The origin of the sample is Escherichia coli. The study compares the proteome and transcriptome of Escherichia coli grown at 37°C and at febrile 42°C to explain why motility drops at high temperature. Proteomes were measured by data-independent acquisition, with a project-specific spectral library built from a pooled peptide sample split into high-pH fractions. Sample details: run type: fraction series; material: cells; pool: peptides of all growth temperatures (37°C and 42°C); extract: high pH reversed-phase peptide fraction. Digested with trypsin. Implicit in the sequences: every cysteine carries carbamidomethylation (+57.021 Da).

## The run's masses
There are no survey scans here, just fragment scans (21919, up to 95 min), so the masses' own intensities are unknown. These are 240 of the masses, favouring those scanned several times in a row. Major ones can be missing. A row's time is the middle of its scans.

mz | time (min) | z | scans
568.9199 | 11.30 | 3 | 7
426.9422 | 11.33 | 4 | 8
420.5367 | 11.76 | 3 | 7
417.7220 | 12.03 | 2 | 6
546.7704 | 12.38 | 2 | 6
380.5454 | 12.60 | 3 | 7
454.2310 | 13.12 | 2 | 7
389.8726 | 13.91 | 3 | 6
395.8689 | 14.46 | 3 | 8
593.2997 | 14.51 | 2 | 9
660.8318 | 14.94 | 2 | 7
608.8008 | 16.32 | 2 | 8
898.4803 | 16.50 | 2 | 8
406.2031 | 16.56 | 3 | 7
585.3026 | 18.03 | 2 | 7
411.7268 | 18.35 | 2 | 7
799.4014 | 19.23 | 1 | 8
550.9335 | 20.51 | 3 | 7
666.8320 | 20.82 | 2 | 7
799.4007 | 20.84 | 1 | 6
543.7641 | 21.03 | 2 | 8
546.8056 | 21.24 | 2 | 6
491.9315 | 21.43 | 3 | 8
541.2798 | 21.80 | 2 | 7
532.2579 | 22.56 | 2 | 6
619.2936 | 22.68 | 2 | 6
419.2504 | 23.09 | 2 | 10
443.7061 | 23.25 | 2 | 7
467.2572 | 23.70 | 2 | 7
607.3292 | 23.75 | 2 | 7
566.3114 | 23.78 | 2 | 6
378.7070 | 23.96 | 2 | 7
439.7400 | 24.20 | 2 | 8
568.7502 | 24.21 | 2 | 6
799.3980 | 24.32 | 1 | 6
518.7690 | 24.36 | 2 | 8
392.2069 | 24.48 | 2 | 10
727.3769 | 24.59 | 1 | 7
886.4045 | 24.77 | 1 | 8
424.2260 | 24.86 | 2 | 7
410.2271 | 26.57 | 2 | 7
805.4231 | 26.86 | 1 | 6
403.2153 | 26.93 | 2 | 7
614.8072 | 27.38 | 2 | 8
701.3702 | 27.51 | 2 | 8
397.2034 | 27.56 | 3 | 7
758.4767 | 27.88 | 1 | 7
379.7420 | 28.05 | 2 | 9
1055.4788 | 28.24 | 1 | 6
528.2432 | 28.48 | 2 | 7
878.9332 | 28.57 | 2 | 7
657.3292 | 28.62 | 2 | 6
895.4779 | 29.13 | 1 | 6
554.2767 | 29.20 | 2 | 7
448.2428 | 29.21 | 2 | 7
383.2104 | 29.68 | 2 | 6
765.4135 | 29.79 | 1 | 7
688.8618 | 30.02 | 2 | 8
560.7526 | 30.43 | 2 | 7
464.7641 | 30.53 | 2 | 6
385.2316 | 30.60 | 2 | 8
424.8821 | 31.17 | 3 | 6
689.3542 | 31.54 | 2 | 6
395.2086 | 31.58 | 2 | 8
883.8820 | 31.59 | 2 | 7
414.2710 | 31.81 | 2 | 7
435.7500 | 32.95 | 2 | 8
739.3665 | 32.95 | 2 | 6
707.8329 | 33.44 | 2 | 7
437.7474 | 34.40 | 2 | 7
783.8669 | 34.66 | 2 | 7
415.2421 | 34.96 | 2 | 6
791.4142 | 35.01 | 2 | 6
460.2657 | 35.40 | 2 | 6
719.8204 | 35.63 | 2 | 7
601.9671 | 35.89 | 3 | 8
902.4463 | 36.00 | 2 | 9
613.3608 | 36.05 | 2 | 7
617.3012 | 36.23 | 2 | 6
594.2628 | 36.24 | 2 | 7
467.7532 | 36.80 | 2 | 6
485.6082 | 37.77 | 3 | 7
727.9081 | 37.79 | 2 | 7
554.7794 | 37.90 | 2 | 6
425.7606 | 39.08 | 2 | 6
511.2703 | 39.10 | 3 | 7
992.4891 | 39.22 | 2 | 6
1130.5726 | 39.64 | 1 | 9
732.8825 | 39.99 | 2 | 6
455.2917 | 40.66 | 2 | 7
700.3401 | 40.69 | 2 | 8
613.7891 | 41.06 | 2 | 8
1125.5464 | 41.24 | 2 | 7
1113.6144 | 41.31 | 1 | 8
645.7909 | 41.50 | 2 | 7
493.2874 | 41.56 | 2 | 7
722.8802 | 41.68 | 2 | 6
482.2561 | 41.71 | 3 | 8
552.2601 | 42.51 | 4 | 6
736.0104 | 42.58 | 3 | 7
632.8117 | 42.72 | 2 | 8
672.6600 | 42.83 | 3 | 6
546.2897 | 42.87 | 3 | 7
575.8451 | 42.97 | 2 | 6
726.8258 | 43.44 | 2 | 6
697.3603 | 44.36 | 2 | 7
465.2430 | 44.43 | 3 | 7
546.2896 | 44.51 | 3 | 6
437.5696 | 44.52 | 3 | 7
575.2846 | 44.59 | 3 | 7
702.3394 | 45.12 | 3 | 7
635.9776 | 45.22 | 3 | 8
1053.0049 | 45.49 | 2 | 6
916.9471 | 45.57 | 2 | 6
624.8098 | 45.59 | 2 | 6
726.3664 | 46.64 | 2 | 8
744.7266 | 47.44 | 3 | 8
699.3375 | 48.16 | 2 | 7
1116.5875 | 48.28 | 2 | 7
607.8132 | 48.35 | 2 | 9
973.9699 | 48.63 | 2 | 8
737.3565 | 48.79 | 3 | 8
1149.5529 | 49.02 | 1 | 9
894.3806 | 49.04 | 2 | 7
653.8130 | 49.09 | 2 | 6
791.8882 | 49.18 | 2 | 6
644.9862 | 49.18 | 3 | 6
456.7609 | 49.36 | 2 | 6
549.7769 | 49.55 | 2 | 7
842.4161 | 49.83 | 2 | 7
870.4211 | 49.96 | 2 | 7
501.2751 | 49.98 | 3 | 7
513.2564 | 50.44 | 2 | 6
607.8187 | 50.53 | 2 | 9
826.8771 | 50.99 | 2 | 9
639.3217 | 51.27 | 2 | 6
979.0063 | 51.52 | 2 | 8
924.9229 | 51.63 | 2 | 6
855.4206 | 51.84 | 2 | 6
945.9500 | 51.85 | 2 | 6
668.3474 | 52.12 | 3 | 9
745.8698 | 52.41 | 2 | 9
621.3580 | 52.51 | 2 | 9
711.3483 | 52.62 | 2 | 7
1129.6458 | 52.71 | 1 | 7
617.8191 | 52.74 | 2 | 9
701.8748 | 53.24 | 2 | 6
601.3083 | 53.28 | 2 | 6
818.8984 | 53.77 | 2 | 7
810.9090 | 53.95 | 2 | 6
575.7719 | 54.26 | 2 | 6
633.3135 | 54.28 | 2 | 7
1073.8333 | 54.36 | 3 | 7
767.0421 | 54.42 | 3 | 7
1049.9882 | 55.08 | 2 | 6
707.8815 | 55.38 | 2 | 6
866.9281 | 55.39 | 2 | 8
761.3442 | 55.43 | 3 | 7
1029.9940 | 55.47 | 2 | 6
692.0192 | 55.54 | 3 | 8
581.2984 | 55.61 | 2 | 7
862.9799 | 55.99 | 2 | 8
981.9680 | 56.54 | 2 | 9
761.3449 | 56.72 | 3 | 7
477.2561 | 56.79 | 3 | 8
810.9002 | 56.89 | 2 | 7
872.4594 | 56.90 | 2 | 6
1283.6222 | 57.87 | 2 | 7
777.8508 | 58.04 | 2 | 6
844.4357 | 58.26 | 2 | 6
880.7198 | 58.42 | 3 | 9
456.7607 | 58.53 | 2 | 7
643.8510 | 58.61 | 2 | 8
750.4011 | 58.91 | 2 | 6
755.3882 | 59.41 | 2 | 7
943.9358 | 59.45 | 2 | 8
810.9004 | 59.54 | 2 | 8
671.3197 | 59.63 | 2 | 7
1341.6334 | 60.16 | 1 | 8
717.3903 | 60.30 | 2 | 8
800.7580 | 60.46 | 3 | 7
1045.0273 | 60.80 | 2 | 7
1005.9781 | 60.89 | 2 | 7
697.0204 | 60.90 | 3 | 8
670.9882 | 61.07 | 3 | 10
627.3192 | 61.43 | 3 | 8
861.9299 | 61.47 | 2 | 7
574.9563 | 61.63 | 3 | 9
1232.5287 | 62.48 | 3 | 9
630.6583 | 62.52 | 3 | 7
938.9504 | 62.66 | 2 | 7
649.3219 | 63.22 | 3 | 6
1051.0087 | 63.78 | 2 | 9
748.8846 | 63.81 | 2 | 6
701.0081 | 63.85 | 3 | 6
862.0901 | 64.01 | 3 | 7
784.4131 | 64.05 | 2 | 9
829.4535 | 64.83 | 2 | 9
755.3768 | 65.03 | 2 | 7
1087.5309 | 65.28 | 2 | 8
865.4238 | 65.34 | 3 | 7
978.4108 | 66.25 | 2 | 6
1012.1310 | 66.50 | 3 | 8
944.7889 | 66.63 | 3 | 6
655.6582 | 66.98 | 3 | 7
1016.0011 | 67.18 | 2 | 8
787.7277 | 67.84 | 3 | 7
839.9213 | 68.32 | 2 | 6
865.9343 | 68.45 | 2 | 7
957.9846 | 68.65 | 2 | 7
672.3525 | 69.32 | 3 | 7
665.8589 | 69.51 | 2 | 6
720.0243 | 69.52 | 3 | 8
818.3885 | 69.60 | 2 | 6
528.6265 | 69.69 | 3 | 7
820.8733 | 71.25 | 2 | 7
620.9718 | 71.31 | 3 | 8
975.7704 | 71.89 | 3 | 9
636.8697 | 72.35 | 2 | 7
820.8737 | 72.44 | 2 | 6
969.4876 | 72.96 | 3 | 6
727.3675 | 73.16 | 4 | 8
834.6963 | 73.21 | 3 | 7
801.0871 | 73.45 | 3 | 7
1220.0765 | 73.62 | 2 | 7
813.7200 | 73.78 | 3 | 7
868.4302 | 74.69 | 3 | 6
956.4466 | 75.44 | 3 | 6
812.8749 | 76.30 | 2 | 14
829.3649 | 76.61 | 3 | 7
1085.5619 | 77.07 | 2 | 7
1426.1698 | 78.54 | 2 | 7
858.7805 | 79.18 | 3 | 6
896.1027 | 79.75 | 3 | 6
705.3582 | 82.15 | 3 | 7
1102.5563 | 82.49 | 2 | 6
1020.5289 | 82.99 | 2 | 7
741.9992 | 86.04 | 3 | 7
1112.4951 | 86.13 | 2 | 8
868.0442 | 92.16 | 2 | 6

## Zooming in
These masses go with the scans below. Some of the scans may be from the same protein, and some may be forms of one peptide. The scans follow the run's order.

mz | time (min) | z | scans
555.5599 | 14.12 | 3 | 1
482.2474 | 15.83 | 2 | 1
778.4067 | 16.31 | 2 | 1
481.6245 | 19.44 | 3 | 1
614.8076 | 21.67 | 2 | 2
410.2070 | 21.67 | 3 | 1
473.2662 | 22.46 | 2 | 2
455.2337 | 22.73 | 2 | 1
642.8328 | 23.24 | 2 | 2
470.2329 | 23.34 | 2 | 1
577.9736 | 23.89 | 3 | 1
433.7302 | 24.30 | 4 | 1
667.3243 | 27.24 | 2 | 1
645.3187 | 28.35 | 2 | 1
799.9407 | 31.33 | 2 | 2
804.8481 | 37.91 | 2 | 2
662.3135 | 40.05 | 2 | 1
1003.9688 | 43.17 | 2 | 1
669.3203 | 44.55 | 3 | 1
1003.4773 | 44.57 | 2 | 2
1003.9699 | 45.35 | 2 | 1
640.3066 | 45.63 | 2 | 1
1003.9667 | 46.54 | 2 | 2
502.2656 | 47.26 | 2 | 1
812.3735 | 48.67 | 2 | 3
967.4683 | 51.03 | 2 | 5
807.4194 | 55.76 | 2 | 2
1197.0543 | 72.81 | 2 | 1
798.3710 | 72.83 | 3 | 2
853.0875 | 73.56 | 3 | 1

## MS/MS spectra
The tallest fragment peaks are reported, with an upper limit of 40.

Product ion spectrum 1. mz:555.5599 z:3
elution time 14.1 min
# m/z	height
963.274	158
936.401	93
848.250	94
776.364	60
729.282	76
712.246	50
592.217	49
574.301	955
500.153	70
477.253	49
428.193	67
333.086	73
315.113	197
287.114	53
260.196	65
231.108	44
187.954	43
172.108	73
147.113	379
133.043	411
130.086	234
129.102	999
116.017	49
Interpreted peaks:
y1-H2O: 129.102
y1-NH3: 130.086
imm(C(cam)): 133.043
y1: 147.113
y2: 260.196
internal PGC: 315.113
internal DGC: 333.086
internal PGCL: 428.193
y4: 477.253
internal HCSD: 500.153
y5: 574.301
b5: 592.217
b6-NH3: 712.246
b6: 729.282
y7: 776.364
y8: 936.401
Proposed peptide: KDGCMHCSDPGCLK
Conf.: secure, 99%

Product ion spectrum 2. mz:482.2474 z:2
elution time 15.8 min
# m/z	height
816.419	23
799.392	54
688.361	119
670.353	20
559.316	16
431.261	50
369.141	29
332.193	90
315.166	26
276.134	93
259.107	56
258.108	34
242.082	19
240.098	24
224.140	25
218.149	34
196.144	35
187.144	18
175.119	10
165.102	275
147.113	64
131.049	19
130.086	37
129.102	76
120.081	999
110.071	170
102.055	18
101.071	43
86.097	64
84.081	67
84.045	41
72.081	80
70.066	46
Interpreted peaks:
imm(V): 72.081
imm(E-H2O): 84.045
imm(K-NH3): 84.081
imm(Q): 101.071
imm(E): 102.055
imm(F): 120.081
y1-H2O: 129.102
y1-NH3: 130.086
y1: 147.113
y2: 218.149
internal QE-H2O: 240.098
internal QE: 258.108
b2-NH3: 259.107
b2: 276.134
y3-NH3: 315.166
y3: 332.193
y4: 431.261
y5: 559.316
y6-H2O: 670.353
y6: 688.361
y7-NH3: 799.392
y7: 816.419
Proposed peptide: FQEQVNAK
Conf.: secure, 99%

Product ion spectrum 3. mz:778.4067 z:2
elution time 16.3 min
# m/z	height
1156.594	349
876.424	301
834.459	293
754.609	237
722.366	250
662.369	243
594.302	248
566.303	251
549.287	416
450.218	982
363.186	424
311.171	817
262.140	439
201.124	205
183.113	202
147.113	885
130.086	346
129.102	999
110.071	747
Interpreted peaks:
imm(H): 110.071
y1-H2O: 129.102
y1-NH3: 130.086
y1: 147.113
b2-H2O: 183.113
b2: 201.124
y2: 262.140
b3-H2O: 311.171
y3: 363.186
y4: 450.218
y5: 549.287
a6: 566.303
b6: 594.302
y6: 662.369
b7: 722.366
y8: 834.459
b9-H2O: 876.424
y11: 1156.594
Proposed peptide: VTQAGHQATIVSTDK
Conf.: secure, 99%

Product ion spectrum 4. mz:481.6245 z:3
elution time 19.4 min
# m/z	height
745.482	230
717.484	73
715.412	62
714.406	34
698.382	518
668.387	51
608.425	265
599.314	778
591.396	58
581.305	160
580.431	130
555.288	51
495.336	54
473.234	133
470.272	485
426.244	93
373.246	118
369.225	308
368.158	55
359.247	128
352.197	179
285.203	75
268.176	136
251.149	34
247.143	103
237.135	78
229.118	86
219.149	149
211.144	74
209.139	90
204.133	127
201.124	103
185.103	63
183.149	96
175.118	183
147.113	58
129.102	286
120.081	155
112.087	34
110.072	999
Interpreted peaks:
imm(H): 110.072
imm(R-NH3): 112.087
y1: 175.118
internal PL-CO: 183.149
internal VE-CO: 201.124
internal HV-CO: 209.139
internal PL: 211.144
internal VE: 229.118
internal HV: 237.135
internal LH: 251.149
b2-NH3: 268.176
b2: 285.203
y3-NH3: 352.197
y3: 369.225
b6^2+: 373.246
y4: 470.272
b4: 495.336
a5: 580.431
y5-H2O: 581.305
b5-NH3: 591.396
y5: 599.314
b5: 608.425
y6: 698.382
a6: 717.484
b6: 745.482
Proposed peptide: KRPLLHVETPPR
Conf.: secure, 99%

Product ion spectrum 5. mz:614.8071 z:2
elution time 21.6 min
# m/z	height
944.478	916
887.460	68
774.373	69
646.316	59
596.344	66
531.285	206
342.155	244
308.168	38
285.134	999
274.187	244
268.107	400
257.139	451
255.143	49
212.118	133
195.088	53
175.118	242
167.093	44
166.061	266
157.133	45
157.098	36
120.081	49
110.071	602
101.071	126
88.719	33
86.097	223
Interpreted peaks:
imm(L/I): 86.097
imm(Q): 101.071
imm(H): 110.071
imm(F): 120.081
internal HG-CO: 167.093
y1: 175.118
internal HG: 195.088
a2: 257.139
y2: 274.187
b2: 285.134
b3: 342.155
y4: 531.285
y5: 646.316
y6: 774.373
y7: 887.460
y8: 944.478
Proposed peptide: FHGLQDQEVR
Conf.: secure, 99%

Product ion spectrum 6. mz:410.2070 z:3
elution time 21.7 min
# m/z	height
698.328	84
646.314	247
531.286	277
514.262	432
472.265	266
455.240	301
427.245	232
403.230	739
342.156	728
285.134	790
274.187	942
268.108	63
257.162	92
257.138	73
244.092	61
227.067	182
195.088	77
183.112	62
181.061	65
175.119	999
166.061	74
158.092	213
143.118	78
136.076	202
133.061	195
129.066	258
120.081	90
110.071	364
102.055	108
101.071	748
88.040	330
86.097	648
The same neutral mass as scan 5, at another charge and at about the same time. The peaks in common include that scan's b2, b3, y1, y2, y4 and y5.
Interpreted peaks:
imm(L/I): 86.097
imm(D): 88.040
imm(Q): 101.071
imm(E): 102.055
imm(H): 110.071
imm(F): 120.081
y1-NH3: 158.092
y1: 175.119
internal HG: 195.088
internal QD: 244.092
a2: 257.138
y2-NH3: 257.162
y2: 274.187
b2: 285.134
b3: 342.156
y3: 403.230
a4: 427.245
b4: 455.240
y4-NH3: 514.262
y4: 531.286
y5: 646.314
b6: 698.328
Proposed peptide: FHGLQDQEVR
Conf.: secure, 99%

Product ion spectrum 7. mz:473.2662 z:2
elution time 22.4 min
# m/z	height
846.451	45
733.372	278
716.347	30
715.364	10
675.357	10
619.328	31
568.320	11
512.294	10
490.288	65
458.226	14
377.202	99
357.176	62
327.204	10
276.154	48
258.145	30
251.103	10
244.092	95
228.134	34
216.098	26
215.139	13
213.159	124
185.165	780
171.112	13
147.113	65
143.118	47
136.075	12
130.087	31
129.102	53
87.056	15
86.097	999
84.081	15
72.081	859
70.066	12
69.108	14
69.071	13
Interpreted peaks:
imm(V): 72.081
imm(K-NH3): 84.081
imm(L/I): 86.097
imm(N): 87.056
y1-H2O: 129.102
y1-NH3: 130.087
y1: 147.113
a2: 185.165
b2: 213.159
internal LT: 215.139
internal NE-CO: 216.098
internal IN: 228.134
internal NE: 244.092
y2-H2O: 258.145
y2: 276.154
b3: 327.204
internal INE: 357.176
y3: 377.202
internal NELT: 458.226
y4: 490.288
y5: 619.328
y6-H2O: 715.364
y6-NH3: 716.347
y6: 733.372
y7: 846.451
Proposed peptide: VINELTEK
Conf.: secure, 99%

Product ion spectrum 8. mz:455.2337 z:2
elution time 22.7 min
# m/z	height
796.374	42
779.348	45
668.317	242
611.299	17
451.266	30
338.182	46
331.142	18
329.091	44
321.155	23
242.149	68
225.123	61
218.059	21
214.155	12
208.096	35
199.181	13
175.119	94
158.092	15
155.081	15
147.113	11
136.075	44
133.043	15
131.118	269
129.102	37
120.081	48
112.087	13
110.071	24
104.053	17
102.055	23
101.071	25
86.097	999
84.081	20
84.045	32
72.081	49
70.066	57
Interpreted peaks:
imm(Q-NH3): 84.045
imm(L/I): 86.097
imm(Q): 101.071
imm(R-NH3): 112.087
imm(C(cam)): 133.043
imm(Y): 136.075
y1-NH3: 158.092
y1: 175.119
a2: 214.155
internal GC: 218.059
b2-NH3: 225.123
b2: 242.149
y2-NH3: 321.155
internal GCL: 331.142
y2: 338.182
y3: 451.266
y4: 611.299
y5: 668.317
y6-NH3: 779.348
y6: 796.374
Proposed peptide: LQGCLYR
Conf.: secure, 99%

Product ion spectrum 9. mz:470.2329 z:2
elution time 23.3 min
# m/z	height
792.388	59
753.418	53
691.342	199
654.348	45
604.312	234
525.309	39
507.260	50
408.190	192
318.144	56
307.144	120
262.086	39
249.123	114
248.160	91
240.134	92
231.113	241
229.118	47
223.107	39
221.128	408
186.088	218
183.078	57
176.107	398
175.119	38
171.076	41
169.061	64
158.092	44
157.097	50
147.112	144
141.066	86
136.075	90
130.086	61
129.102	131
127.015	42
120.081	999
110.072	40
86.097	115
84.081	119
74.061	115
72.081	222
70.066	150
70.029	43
Interpreted peaks:
imm(P): 70.066
imm(V): 72.081
imm(T): 74.061
imm(K-NH3): 84.081
imm(F): 120.081
y1-H2O: 129.102
y1-NH3: 130.086
y1: 147.112
a2: 221.128
b2-H2O: 231.113
b2: 249.123
internal TC: 262.086
y2: 307.144
b3-H2O: 318.144
y3: 408.190
y4: 507.260
y5: 604.312
y6: 691.342
y7: 792.388
Proposed peptide: FTSPVTCK
Conf.: secure, 99%

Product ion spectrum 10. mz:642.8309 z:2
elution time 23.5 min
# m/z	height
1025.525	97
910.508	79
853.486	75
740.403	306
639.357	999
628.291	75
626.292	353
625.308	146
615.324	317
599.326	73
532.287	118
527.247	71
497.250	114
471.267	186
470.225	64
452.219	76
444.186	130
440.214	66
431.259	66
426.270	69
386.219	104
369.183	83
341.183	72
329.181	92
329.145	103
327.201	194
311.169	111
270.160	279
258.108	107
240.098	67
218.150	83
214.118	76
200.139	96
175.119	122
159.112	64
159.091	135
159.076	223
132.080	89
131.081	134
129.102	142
Interpreted peaks:
a2: 131.081
b2: 159.076
y1: 175.119
y4: 471.267
b6-H2O: 527.247
b7-H2O: 628.291
y6: 639.357
y7: 740.403
y8: 853.486
y9: 910.508
Proposed peptide: SATN(deam)GLTPAPQAR
Conf.: secure, 99%

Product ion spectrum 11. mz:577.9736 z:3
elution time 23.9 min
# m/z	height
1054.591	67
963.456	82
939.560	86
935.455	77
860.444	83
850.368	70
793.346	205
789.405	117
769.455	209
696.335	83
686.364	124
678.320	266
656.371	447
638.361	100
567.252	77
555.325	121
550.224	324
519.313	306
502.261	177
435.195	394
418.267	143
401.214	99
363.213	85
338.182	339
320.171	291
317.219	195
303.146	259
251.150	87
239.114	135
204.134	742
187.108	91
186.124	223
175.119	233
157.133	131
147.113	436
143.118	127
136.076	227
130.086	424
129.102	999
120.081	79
Interpreted peaks:
y1-H2O: 129.102
y1-NH3: 130.086
imm(Y): 136.076
y1: 147.113
y2-H2O: 186.124
y2-NH3: 187.108
y2: 204.134
internal HT: 239.114
internal IH: 251.150
b2-NH3: 303.146
y3: 317.219
b2: 320.171
y4: 418.267
b3: 435.195
y5: 519.313
b4: 550.224
y6-H2O: 638.361
y6: 656.371
b5: 678.320
y7: 769.455
b6: 793.346
b7: 850.368
a8: 935.455
y9: 939.560
b8: 963.456
y10: 1054.591
Proposed peptide: YRN(deam)DKN(deam)GIIHTTIGK
Conf.: probable, 95%

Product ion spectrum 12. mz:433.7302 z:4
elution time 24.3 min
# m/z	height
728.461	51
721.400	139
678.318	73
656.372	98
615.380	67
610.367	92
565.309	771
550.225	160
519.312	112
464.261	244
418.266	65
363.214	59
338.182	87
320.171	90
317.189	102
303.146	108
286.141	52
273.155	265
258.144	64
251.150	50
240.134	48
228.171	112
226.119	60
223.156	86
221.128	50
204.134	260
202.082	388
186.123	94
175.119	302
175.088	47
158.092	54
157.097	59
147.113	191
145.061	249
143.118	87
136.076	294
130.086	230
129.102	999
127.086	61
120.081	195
The same neutral mass as scan 11, in a different charge state and at about the same time. Shared peaks include scan 11's b2, b4, b5, y1, y2, y4, y5 and y6.
Interpreted peaks:
y1-H2O: 129.102
y1-NH3: 130.086
imm(Y): 136.076
y1: 147.113
y2-H2O: 186.123
y2: 204.134
internal N(deam)GI: 286.141
b2-NH3: 303.146
b2: 320.171
y4: 418.266
y5: 519.312
b4: 550.225
y6: 656.372
b5: 678.318
Proposed peptide: YRN(deam)DKN(deam)GIIHTTIGK
Conf.: probable, 95%

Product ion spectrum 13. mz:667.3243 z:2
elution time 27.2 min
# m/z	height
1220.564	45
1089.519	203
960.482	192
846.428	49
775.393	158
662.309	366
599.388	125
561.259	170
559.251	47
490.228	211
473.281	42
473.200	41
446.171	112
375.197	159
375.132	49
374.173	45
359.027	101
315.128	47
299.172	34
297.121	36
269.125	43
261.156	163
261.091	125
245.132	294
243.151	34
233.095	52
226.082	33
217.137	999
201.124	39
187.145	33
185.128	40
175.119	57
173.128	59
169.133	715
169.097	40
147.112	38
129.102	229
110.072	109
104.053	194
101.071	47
Interpreted peaks:
imm(M): 104.053
y1-H2O: 129.102
y1: 147.112
internal AL: 185.128
a2: 217.137
internal ME-CO: 233.095
b2: 245.132
internal ME: 261.091
y2: 261.156
internal ENA-H2O: 297.121
internal NAL: 299.172
internal ENA: 315.128
b3: 374.173
internal MEN: 375.132
y3: 375.197
internal MENA: 446.171
y4-NH3: 473.200
y4: 490.228
b5: 559.251
y5: 561.259
y6: 662.309
y7: 775.393
y8: 846.428
y9: 960.482
y10: 1089.519
y11: 1220.564
Proposed peptide: IMENALTAN(deam)NNK
Conf.: probable, 85%
Also possible: IMENALTANN(deam)NK - outside chance, 15%

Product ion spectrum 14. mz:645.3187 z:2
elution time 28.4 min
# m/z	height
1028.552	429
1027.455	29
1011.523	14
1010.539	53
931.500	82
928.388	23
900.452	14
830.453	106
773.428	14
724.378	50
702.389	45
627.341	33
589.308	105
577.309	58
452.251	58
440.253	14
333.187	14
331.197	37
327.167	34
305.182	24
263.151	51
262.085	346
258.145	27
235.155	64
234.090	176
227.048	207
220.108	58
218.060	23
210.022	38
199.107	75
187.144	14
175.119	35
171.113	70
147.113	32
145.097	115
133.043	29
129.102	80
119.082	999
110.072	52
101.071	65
Interpreted peaks:
imm(H): 110.072
y1-H2O: 129.102
imm(C(cam)): 133.043
y1: 147.113
internal PT-CO: 171.113
internal PT: 199.107
a2: 234.090
b2: 262.085
y3: 305.182
internal PTGA: 327.167
internal PTGAI: 440.253
y4: 452.251
internal PTGAIH: 577.309
y5: 589.308
y6: 702.389
y7: 773.428
y8: 830.453
y9: 931.500
y10-H2O: 1010.539
y10-NH3: 1011.523
y10: 1028.552
Proposed peptide: TCPTGAIHFGTK
Conf.: secure, 99%

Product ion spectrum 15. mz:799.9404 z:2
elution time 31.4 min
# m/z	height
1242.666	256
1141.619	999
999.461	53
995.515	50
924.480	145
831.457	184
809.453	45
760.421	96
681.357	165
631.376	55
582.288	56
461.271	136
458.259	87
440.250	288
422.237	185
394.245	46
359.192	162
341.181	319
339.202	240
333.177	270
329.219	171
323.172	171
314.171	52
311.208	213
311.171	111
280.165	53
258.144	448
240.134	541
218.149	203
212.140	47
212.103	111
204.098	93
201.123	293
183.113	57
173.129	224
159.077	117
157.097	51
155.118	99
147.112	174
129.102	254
Interpreted peaks:
a2: 129.102
y1: 147.112
b2: 157.097
internal GT: 159.077
y2-NH3: 201.123
internal PN: 212.103
y2: 218.149
b3-H2O: 240.134
b3: 258.144
internal PNV: 311.171
y3: 333.177
b4-H2O: 339.202
internal GTVT: 359.192
b5-H2O: 440.250
b5: 458.259
y4: 461.271
internal PNVAEA: 582.288
y6: 631.376
y7: 760.421
y8: 831.457
y11: 1141.619
y12: 1242.666
Proposed peptide: VGTVTPNVAEAVKN(deam)AK
Conf.: secure, 99%

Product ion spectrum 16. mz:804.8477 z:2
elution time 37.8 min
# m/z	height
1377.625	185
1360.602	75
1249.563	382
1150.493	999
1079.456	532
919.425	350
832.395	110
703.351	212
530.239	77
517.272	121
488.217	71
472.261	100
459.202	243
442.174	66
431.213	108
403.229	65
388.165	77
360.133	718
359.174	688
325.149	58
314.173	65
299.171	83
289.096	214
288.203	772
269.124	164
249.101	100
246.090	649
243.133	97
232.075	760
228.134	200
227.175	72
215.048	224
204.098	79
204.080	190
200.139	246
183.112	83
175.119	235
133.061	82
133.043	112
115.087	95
Interpreted peaks:
imm(C(cam)): 133.043
y1: 175.119
internal QV-CO: 200.139
a2: 204.080
internal QV: 228.134
b2: 232.075
y2: 288.203
internal CQ: 289.096
internal QVA: 299.171
b3: 360.133
internal CQV: 388.165
y3: 403.229
b4-NH3: 442.174
b4: 459.202
y4: 517.272
b5: 530.239
y5: 703.351
y6: 832.395
y7: 919.425
y8: 1079.456
y9: 1150.493
y10: 1249.563
y11-NH3: 1360.602
y11: 1377.625
Proposed peptide: ACQVACSEWNDIR
Conf.: secure, 99%

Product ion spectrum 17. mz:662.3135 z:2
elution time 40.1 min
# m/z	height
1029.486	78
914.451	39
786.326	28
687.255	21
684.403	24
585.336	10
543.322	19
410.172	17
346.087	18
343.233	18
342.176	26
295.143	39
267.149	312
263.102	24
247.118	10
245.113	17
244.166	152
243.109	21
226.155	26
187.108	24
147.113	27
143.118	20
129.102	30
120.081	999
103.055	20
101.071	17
Interpreted peaks:
imm(Q): 101.071
imm(F): 120.081
y1-H2O: 129.102
y1: 147.113
y2-H2O: 226.155
internal NQ: 243.109
y2: 244.166
internal FD: 263.102
a2: 267.149
b2: 295.143
internal VNQ: 342.176
y3: 343.233
internal DN(deam)D: 346.087
b3: 410.172
y5: 585.336
y6: 684.403
y8: 914.451
y9: 1029.486
Proposed peptide: FFDN(deam)DVNQVPK
Conf.: probable, 95%

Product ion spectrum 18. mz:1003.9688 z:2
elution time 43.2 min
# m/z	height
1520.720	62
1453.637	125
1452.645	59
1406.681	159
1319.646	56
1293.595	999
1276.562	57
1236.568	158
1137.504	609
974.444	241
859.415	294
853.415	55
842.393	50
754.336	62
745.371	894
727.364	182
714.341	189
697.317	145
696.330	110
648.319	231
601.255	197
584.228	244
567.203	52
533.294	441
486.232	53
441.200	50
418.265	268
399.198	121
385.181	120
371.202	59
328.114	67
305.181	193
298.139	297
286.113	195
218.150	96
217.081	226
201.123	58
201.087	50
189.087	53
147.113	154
Interpreted peaks:
y1: 147.113
a2: 189.087
y2-NH3: 201.123
b2: 217.081
y2: 218.150
internal GNN: 286.113
b3-H2O: 298.139
y3: 305.181
internal PN(deam)D: 328.114
internal VGNN: 385.181
internal GNNI: 399.198
y4: 418.265
internal PN(deam)DL: 441.200
y5: 533.294
b6-NH3: 584.228
b6: 601.255
y6: 648.319
b7-H2O: 696.330
b7-NH3: 697.317
b7: 714.341
y7-H2O: 727.364
y7: 745.371
b8-NH3: 754.336
y8-NH3: 842.393
y8: 859.415
y9: 974.444
y10: 1137.504
y11: 1236.568
y12-NH3: 1276.562
y12: 1293.595
y13: 1406.681
y14: 1520.720
Proposed peptide: DTVGNNIGVYDNPN(deam)DLSAK
Conf.: secure, 98%

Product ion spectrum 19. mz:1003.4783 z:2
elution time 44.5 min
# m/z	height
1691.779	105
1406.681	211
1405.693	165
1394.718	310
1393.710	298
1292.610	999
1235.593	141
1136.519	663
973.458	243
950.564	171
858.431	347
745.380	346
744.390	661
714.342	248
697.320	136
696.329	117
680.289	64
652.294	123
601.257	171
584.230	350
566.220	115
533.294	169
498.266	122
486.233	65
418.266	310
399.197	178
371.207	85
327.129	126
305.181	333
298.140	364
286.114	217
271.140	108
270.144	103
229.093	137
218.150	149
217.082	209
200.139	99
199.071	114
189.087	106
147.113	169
Compared with scan 18, this peptide measures about 0.98 Da lighter. Shared peaks include scan 18's b2, b6, b7, y1, y2, y3, y4 and y5. Shifted by that mass: that scan's y7 to 744.390, y8 to 858.431, y9 to 973.458, y10 to 1136.519, y11 to 1235.593.
Interpreted peaks:
y1: 147.113
a2: 189.087
b2-H2O: 199.071
y2-H2O: 200.139
b2: 217.082
y2: 218.150
internal NN: 229.093
internal VGN: 271.140
internal GNN: 286.114
b3-H2O: 298.140
y3: 305.181
internal DNP: 327.129
internal GNNI: 399.197
y4: 418.266
y5: 533.294
b6-NH3: 584.230
b6: 601.257
b7-H2O: 696.329
b7-NH3: 697.320
b7: 714.342
y7: 744.390
y8: 858.431
y9: 973.458
y10: 1136.519
y11: 1235.593
y12: 1292.610
y13: 1405.693
Proposed peptide: DTVGNNIGVYDNPNDLSAK
Conf.: secure, 99%

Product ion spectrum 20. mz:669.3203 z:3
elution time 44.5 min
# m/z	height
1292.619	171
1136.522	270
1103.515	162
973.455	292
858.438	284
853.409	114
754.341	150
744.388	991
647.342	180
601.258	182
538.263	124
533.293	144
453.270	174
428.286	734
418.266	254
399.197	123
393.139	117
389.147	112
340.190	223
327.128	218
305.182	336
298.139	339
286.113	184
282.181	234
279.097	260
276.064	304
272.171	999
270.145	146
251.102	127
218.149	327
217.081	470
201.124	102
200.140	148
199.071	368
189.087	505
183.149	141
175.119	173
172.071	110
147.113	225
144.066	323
The same neutral mass as scan 19, in a different charge state and at about the same time. Shared peaks include that scan's y3, y4, y5, y7, y8, y9, y10 and y12.
Interpreted peaks:
y1: 147.113
internal GN: 172.071
a2: 189.087
b2-H2O: 199.071
y2-H2O: 200.140
y2-NH3: 201.124
b2: 217.081
y2: 218.149
internal YD-CO: 251.102
internal YD: 279.097
internal GNN: 286.113
b3-H2O: 298.139
y3: 305.182
internal DNP: 327.128
internal YDN: 393.139
internal GNNI: 399.197
y4: 418.266
y5: 533.293
b6: 601.258
y6: 647.342
y7: 744.388
b8-NH3: 754.341
b9-NH3: 853.409
y8: 858.438
y9: 973.455
y10: 1136.522
y12: 1292.619
Proposed peptide: DTVGNNIGVYDNPNDLSAK
Conf.: secure, 99%

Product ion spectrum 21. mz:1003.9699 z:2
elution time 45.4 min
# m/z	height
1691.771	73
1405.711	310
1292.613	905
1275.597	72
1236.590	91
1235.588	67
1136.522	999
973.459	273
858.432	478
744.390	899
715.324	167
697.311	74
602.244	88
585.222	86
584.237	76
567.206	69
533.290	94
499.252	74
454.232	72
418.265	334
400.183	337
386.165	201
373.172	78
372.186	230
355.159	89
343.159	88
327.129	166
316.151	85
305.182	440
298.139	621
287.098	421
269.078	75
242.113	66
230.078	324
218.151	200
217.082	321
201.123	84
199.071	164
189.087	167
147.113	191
The same precursor as scan 18, but 2 min later. A modification may sit on another residue here, which would move the fragments between the two sites. Recurring here: scan 18's b2, y1, y2, y3, y4 and y5.
Interpreted peaks:
y1: 147.113
a2: 189.087
b2-H2O: 199.071
y2-NH3: 201.123
b2: 217.082
y2: 218.151
internal NN(deam): 230.078
internal GNN(deam): 287.098
b3-H2O: 298.139
y3: 305.182
b3: 316.151
internal DNP: 327.129
internal NN(deam)I: 343.159
b4-H2O: 355.159
internal TVGN: 372.186
b4: 373.172
internal VGNN(deam): 386.165
internal GNN(deam)I: 400.183
y4: 418.265
y5: 533.290
b6-H2O: 584.237
b6: 602.244
b7-H2O: 697.311
b7: 715.324
y7: 744.390
y8: 858.432
y9: 973.459
y10: 1136.522
y11: 1235.588
y11 isotope: 1236.590
y12-NH3: 1275.597
y12: 1292.613
Proposed peptide: DTVGNN(deam)IGVYDNPNDLSAK
Conf.: uncertain, 50%
Also possible: DTVGN(deam)NIGVYDNPNDLSAK - uncertain, 45%

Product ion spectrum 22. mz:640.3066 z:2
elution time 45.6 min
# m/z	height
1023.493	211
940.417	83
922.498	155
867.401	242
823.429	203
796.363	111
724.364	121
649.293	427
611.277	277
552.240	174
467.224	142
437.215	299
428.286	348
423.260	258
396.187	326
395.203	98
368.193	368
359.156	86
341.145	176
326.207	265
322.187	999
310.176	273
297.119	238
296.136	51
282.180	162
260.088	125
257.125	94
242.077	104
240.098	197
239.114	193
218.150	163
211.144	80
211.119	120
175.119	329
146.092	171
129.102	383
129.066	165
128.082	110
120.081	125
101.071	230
Interpreted peaks:
a1: 101.071
imm(F): 120.081
y1: 175.119
b2-H2O: 239.114
b2-NH3: 240.098
b2: 257.125
b3-H2O: 296.136
b3-NH3: 297.119
y2: 322.187
b4-H2O: 395.203
b4-NH3: 396.187
y3: 437.215
b5-NH3: 467.224
y4: 552.240
y5: 649.293
y6: 796.363
y7: 867.401
b9-H2O: 940.417
y9: 1023.493
Proposed peptide: QQGVAFPN(deam)DFR
Conf.: secure, 99%

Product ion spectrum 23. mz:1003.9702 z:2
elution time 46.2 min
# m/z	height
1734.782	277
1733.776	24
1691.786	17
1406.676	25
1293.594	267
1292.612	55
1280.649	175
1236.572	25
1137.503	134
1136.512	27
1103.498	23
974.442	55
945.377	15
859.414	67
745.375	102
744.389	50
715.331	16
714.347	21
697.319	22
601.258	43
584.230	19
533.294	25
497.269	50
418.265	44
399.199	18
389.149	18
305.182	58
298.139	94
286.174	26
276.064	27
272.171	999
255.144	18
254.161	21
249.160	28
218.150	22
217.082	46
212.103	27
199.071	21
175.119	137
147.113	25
The same precursor as scan 18, but 3 min later. Shared peaks include scan 18's y5, y7, y8, y9, y10, y11, y12 and y13.
Interpreted peaks:
y1: 147.113
b2-H2O: 199.071
b2: 217.082
y2: 218.150
b3-H2O: 298.139
y3: 305.182
internal GNNI: 399.199
y4: 418.265
y5: 533.294
b6-NH3: 584.230
b6: 601.258
b7-NH3: 697.319
b7: 714.347
y7: 745.375
y8: 859.414
y9: 974.442
y10: 1137.503
y11: 1236.572
y12: 1293.594
y13: 1406.676
y16: 1691.786
Proposed peptide: DTVGNNIGVYDNPN(deam)DLSAK
Conf.: uncertain, 55%
Also possible: DTVGNNIGVYDN(deam)PNDLSAK - uncertain, 45%

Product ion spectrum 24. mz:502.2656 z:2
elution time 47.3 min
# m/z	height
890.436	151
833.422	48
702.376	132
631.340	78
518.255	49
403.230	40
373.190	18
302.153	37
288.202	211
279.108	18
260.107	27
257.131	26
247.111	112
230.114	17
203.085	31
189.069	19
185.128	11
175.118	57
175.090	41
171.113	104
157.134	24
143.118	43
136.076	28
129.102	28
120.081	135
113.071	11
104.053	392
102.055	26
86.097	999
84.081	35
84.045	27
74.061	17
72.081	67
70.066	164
Interpreted peaks:
imm(L/I): 86.097
imm(M): 104.053
a2: 143.118
internal AI-CO: 157.134
b2: 171.113
internal MA-CO: 175.090
y1: 175.118
internal AI: 185.128
internal GM: 189.069
internal MA: 203.085
internal GMA: 260.107
y2: 288.202
b3: 302.153
b4: 373.190
y3: 403.230
y4: 518.255
y5: 631.340
y6: 702.376
y7: 833.422
y8: 890.436
Proposed peptide: IGMAIDDLR
Conf.: secure, 99%

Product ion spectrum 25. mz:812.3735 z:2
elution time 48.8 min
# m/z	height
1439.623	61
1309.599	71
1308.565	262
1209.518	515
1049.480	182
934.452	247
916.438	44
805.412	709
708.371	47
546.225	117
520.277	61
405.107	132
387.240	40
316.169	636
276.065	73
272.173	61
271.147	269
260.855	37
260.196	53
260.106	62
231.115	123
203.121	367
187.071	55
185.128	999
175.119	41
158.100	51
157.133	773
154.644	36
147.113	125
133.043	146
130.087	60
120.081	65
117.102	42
Interpreted peaks:
y1-NH3: 130.087
imm(C(cam)): 133.043
y1: 147.113
a2: 157.133
b2: 185.128
internal MV-CO: 203.121
internal MV: 231.115
internal VC: 260.106
y2: 260.196
internal CD: 276.065
b3: 316.169
internal CDE: 405.107
y4: 520.277
internal PSTME: 546.225
y7: 805.412
y8-H2O: 916.438
y8: 934.452
y9: 1049.480
y10: 1209.518
y11: 1308.565
y12: 1439.623
Proposed peptide: AIMVCDEPSTMELK
Conf.: secure, 99%

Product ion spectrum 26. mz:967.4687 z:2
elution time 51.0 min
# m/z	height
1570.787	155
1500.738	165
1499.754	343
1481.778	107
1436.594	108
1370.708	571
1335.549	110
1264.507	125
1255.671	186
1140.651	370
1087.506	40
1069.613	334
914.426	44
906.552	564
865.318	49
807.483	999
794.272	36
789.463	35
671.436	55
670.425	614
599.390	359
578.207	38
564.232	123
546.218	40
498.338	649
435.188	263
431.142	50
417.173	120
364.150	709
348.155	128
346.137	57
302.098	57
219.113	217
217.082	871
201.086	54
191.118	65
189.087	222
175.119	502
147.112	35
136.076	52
Interpreted peaks: -
Proposed peptide: no reliable match

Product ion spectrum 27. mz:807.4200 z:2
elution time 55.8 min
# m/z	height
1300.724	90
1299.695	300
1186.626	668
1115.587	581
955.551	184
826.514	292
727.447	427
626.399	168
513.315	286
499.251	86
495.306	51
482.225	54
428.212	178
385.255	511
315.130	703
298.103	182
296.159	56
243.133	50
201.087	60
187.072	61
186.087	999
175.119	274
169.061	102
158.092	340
Interpreted peaks:
a2: 158.092
b2-NH3: 169.061
y1: 175.119
b2: 186.087
internal AE: 201.087
internal EL: 243.133
b3-NH3: 298.103
b3: 315.130
y3: 385.255
b4: 428.212
b5-NH3: 482.225
y4-H2O: 495.306
b5: 499.251
y4: 513.315
y5: 626.399
y6: 727.447
y7: 826.514
y8: 955.551
y9: 1115.587
y10: 1186.626
Proposed peptide: NAELACEVTLQPLR
Conf.: secure, 99%

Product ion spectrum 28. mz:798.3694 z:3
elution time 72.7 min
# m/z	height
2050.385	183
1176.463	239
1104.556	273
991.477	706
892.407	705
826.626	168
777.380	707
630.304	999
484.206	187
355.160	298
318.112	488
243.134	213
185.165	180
Interpreted peaks:
b3: 318.112
internal PEQ: 355.160
internal PEQE: 484.206
y5: 630.304
y6: 777.380
y7: 892.407
y8: 991.477
y9: 1104.556
b10: 1176.463
Proposed peptide: ADMLQQECEALLVDFPEQEK
Conf.: probable, 90%

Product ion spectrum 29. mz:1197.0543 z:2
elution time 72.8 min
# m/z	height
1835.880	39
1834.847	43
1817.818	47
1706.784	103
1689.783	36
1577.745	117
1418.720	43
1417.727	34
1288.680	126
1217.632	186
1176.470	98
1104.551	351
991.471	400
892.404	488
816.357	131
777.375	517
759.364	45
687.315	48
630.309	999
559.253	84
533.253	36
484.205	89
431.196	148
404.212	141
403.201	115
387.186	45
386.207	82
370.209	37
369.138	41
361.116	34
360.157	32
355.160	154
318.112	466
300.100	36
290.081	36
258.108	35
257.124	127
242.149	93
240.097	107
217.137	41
Same neutral mass as scan 28, at another charge and at about the same time. Recurring here: that scan's b3, b10, y5, y6, y7, y8 and y9.
Interpreted peaks:
internal QE-H2O: 240.097
internal LQ: 242.149
internal QQ: 257.124
internal QE: 258.108
internal EC: 290.081
b3-H2O: 300.100
b3: 318.112
internal PEQ: 355.160
internal DML: 360.157
internal CEA: 361.116
internal LQQ: 370.209
y3-H2O: 386.207
y3-NH3: 387.186
a4: 403.201
y3: 404.212
b4: 431.196
internal PEQE: 484.205
y4: 533.253
b5: 559.253
y5: 630.309
b6: 687.315
y6-H2O: 759.364
y6: 777.375
b7: 816.357
y7: 892.404
y8: 991.471
y9: 1104.551
b10: 1176.470
y10: 1217.632
y11: 1288.680
y12: 1417.727
y12 isotope: 1418.720
y13: 1577.745
y14-NH3: 1689.783
y14: 1706.784
y15-NH3: 1817.818
y15: 1834.847
Proposed peptide: ADMLQQECEALLVDFPEQEK
Conf.: secure, 99%

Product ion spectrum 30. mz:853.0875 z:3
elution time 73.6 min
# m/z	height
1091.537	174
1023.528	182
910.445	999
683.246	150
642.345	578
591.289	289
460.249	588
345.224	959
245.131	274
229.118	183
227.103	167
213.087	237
Interpreted peaks:
internal PD: 213.087
internal PE: 227.103
y3: 345.224
y4: 460.249
y5: 591.289
b6: 642.345
internal PDPEDE: 683.246
y8: 910.445
y9: 1023.528
Proposed peptide: ADVDKLPIPDPEDELGYVMN(deam)AVR
Conf.: probable, 90%

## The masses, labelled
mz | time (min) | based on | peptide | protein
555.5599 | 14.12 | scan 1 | KDGCMHCSDPGCLK | fdoH
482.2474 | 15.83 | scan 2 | FQEQVNAK | lysU
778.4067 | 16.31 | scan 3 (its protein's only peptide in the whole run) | VTQAGHQATIVSTDK | xni (rests on one peptide)
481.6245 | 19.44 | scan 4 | KRPLLHVETPPR | aroK
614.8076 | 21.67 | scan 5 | FHGLQDQEVR | lysU
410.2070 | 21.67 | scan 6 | FHGLQDQEVR | lysU
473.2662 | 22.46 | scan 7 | VINELTEK | aroK
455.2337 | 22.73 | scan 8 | LQGCLYR | lplA
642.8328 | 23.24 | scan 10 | SATN(deam)GLTPAPQAR | fdoH
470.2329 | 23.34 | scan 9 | FTSPVTCK | hemE
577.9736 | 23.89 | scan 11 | YRN(deam)DKN(deam)GIIHTTIGK | rplA
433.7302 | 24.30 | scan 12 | YRN(deam)DKN(deam)GIIHTTIGK | rplA
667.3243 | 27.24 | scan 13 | IMENALTAN(deam)NNK (site uncertain) | xylF
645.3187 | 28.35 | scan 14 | TCPTGAIHFGTK | fdoH (or a close relative)
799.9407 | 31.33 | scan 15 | VGTVTPNVAEAVKN(deam)AK | rplA
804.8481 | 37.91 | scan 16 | ACQVACSEWNDIR | fdoH (or a close relative)
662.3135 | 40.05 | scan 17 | FFDN(deam)DVNQVPK | nagB
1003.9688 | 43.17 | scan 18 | DTVGNNIGVYDNPN(deam)DLSAK | fdoH
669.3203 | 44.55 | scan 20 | DTVGNNIGVYDNPNDLSAK | fdoH
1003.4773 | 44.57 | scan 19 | DTVGNNIGVYDNPNDLSAK | fdoH
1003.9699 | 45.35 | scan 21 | DTVGNN(deam)IGVYDNPNDLSAK (site uncertain) | fdoH
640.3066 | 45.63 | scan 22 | QQGVAFPN(deam)DFR | lysU
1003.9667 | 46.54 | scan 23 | DTVGNNIGVYDNPN(deam)DLSAK (site uncertain) | fdoH
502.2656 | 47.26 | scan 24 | IGMAIDDLR | xylF
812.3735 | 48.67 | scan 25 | AIMVCDEPSTMELK | nagB
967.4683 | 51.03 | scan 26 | not assigned | -
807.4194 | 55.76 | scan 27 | NAELACEVTLQPLR | hemE
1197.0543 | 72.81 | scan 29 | ADMLQQECEALLVDFPEQEK | lplA
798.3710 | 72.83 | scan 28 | ADMLQQECEALLVDFPEQEK | lplA
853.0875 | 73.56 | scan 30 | ADVDKLPIPDPEDELGYVMN(deam)AVR | hemE

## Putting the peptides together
- Scans 1, 10, 14, 16, 18, 19, 20, 21 and 23: 5 peptides of Formate dehydrogenase-O iron-sulfur subunit (fdoH, P0AAJ5). These scans cover residues 12-24, 44-75, 97-110 and 178-189 of its 300 residues. 2 of the peptides could also come from a close relative.
- Scans 2, 5, 6 and 22: 3 peptides of Lysine--tRNA ligase, heat inducible (lysU, P0A8N6). These scans cover residues 31-41, 157-166 and 440-447 of its 505 residues.
- Scans 4 and 7: 2 peptides of Shikimate kinase 1 (aroK, P0A6D9). These scans cover residues 66-73 and 119-130 of its 173 residues.
- Scans 8, 28 and 29: 2 peptides of Lipoate-protein ligase A (lplA, P32099). These scans cover residues 298-324 of its 338 residues.
- Scans 9, 27 and 30: 3 peptides of Uroporphyrinogen decarboxylase (hemE, Q8X6X5). These scans cover residues 52-65 and 99-129 of its 354 residues.
- Scans 11, 12 and 15: 2 peptides of Large ribosomal subunit protein uL1 (rplA, P0A7L2). These scans cover residues 142-157 and 163-177 of its 234 residues.
- Scans 13 and 24: 2 peptides of D-xylose-binding periplasmic protein (xylF, P37387). These scans cover residues 28-36 and 200-211 of its 330 residues.
- Scans 17 and 25: 2 peptides of Glucosamine-6-phosphate deaminase (nagB, P0A760). These scans cover residues 173-183 and 235-248 of its 266 residues.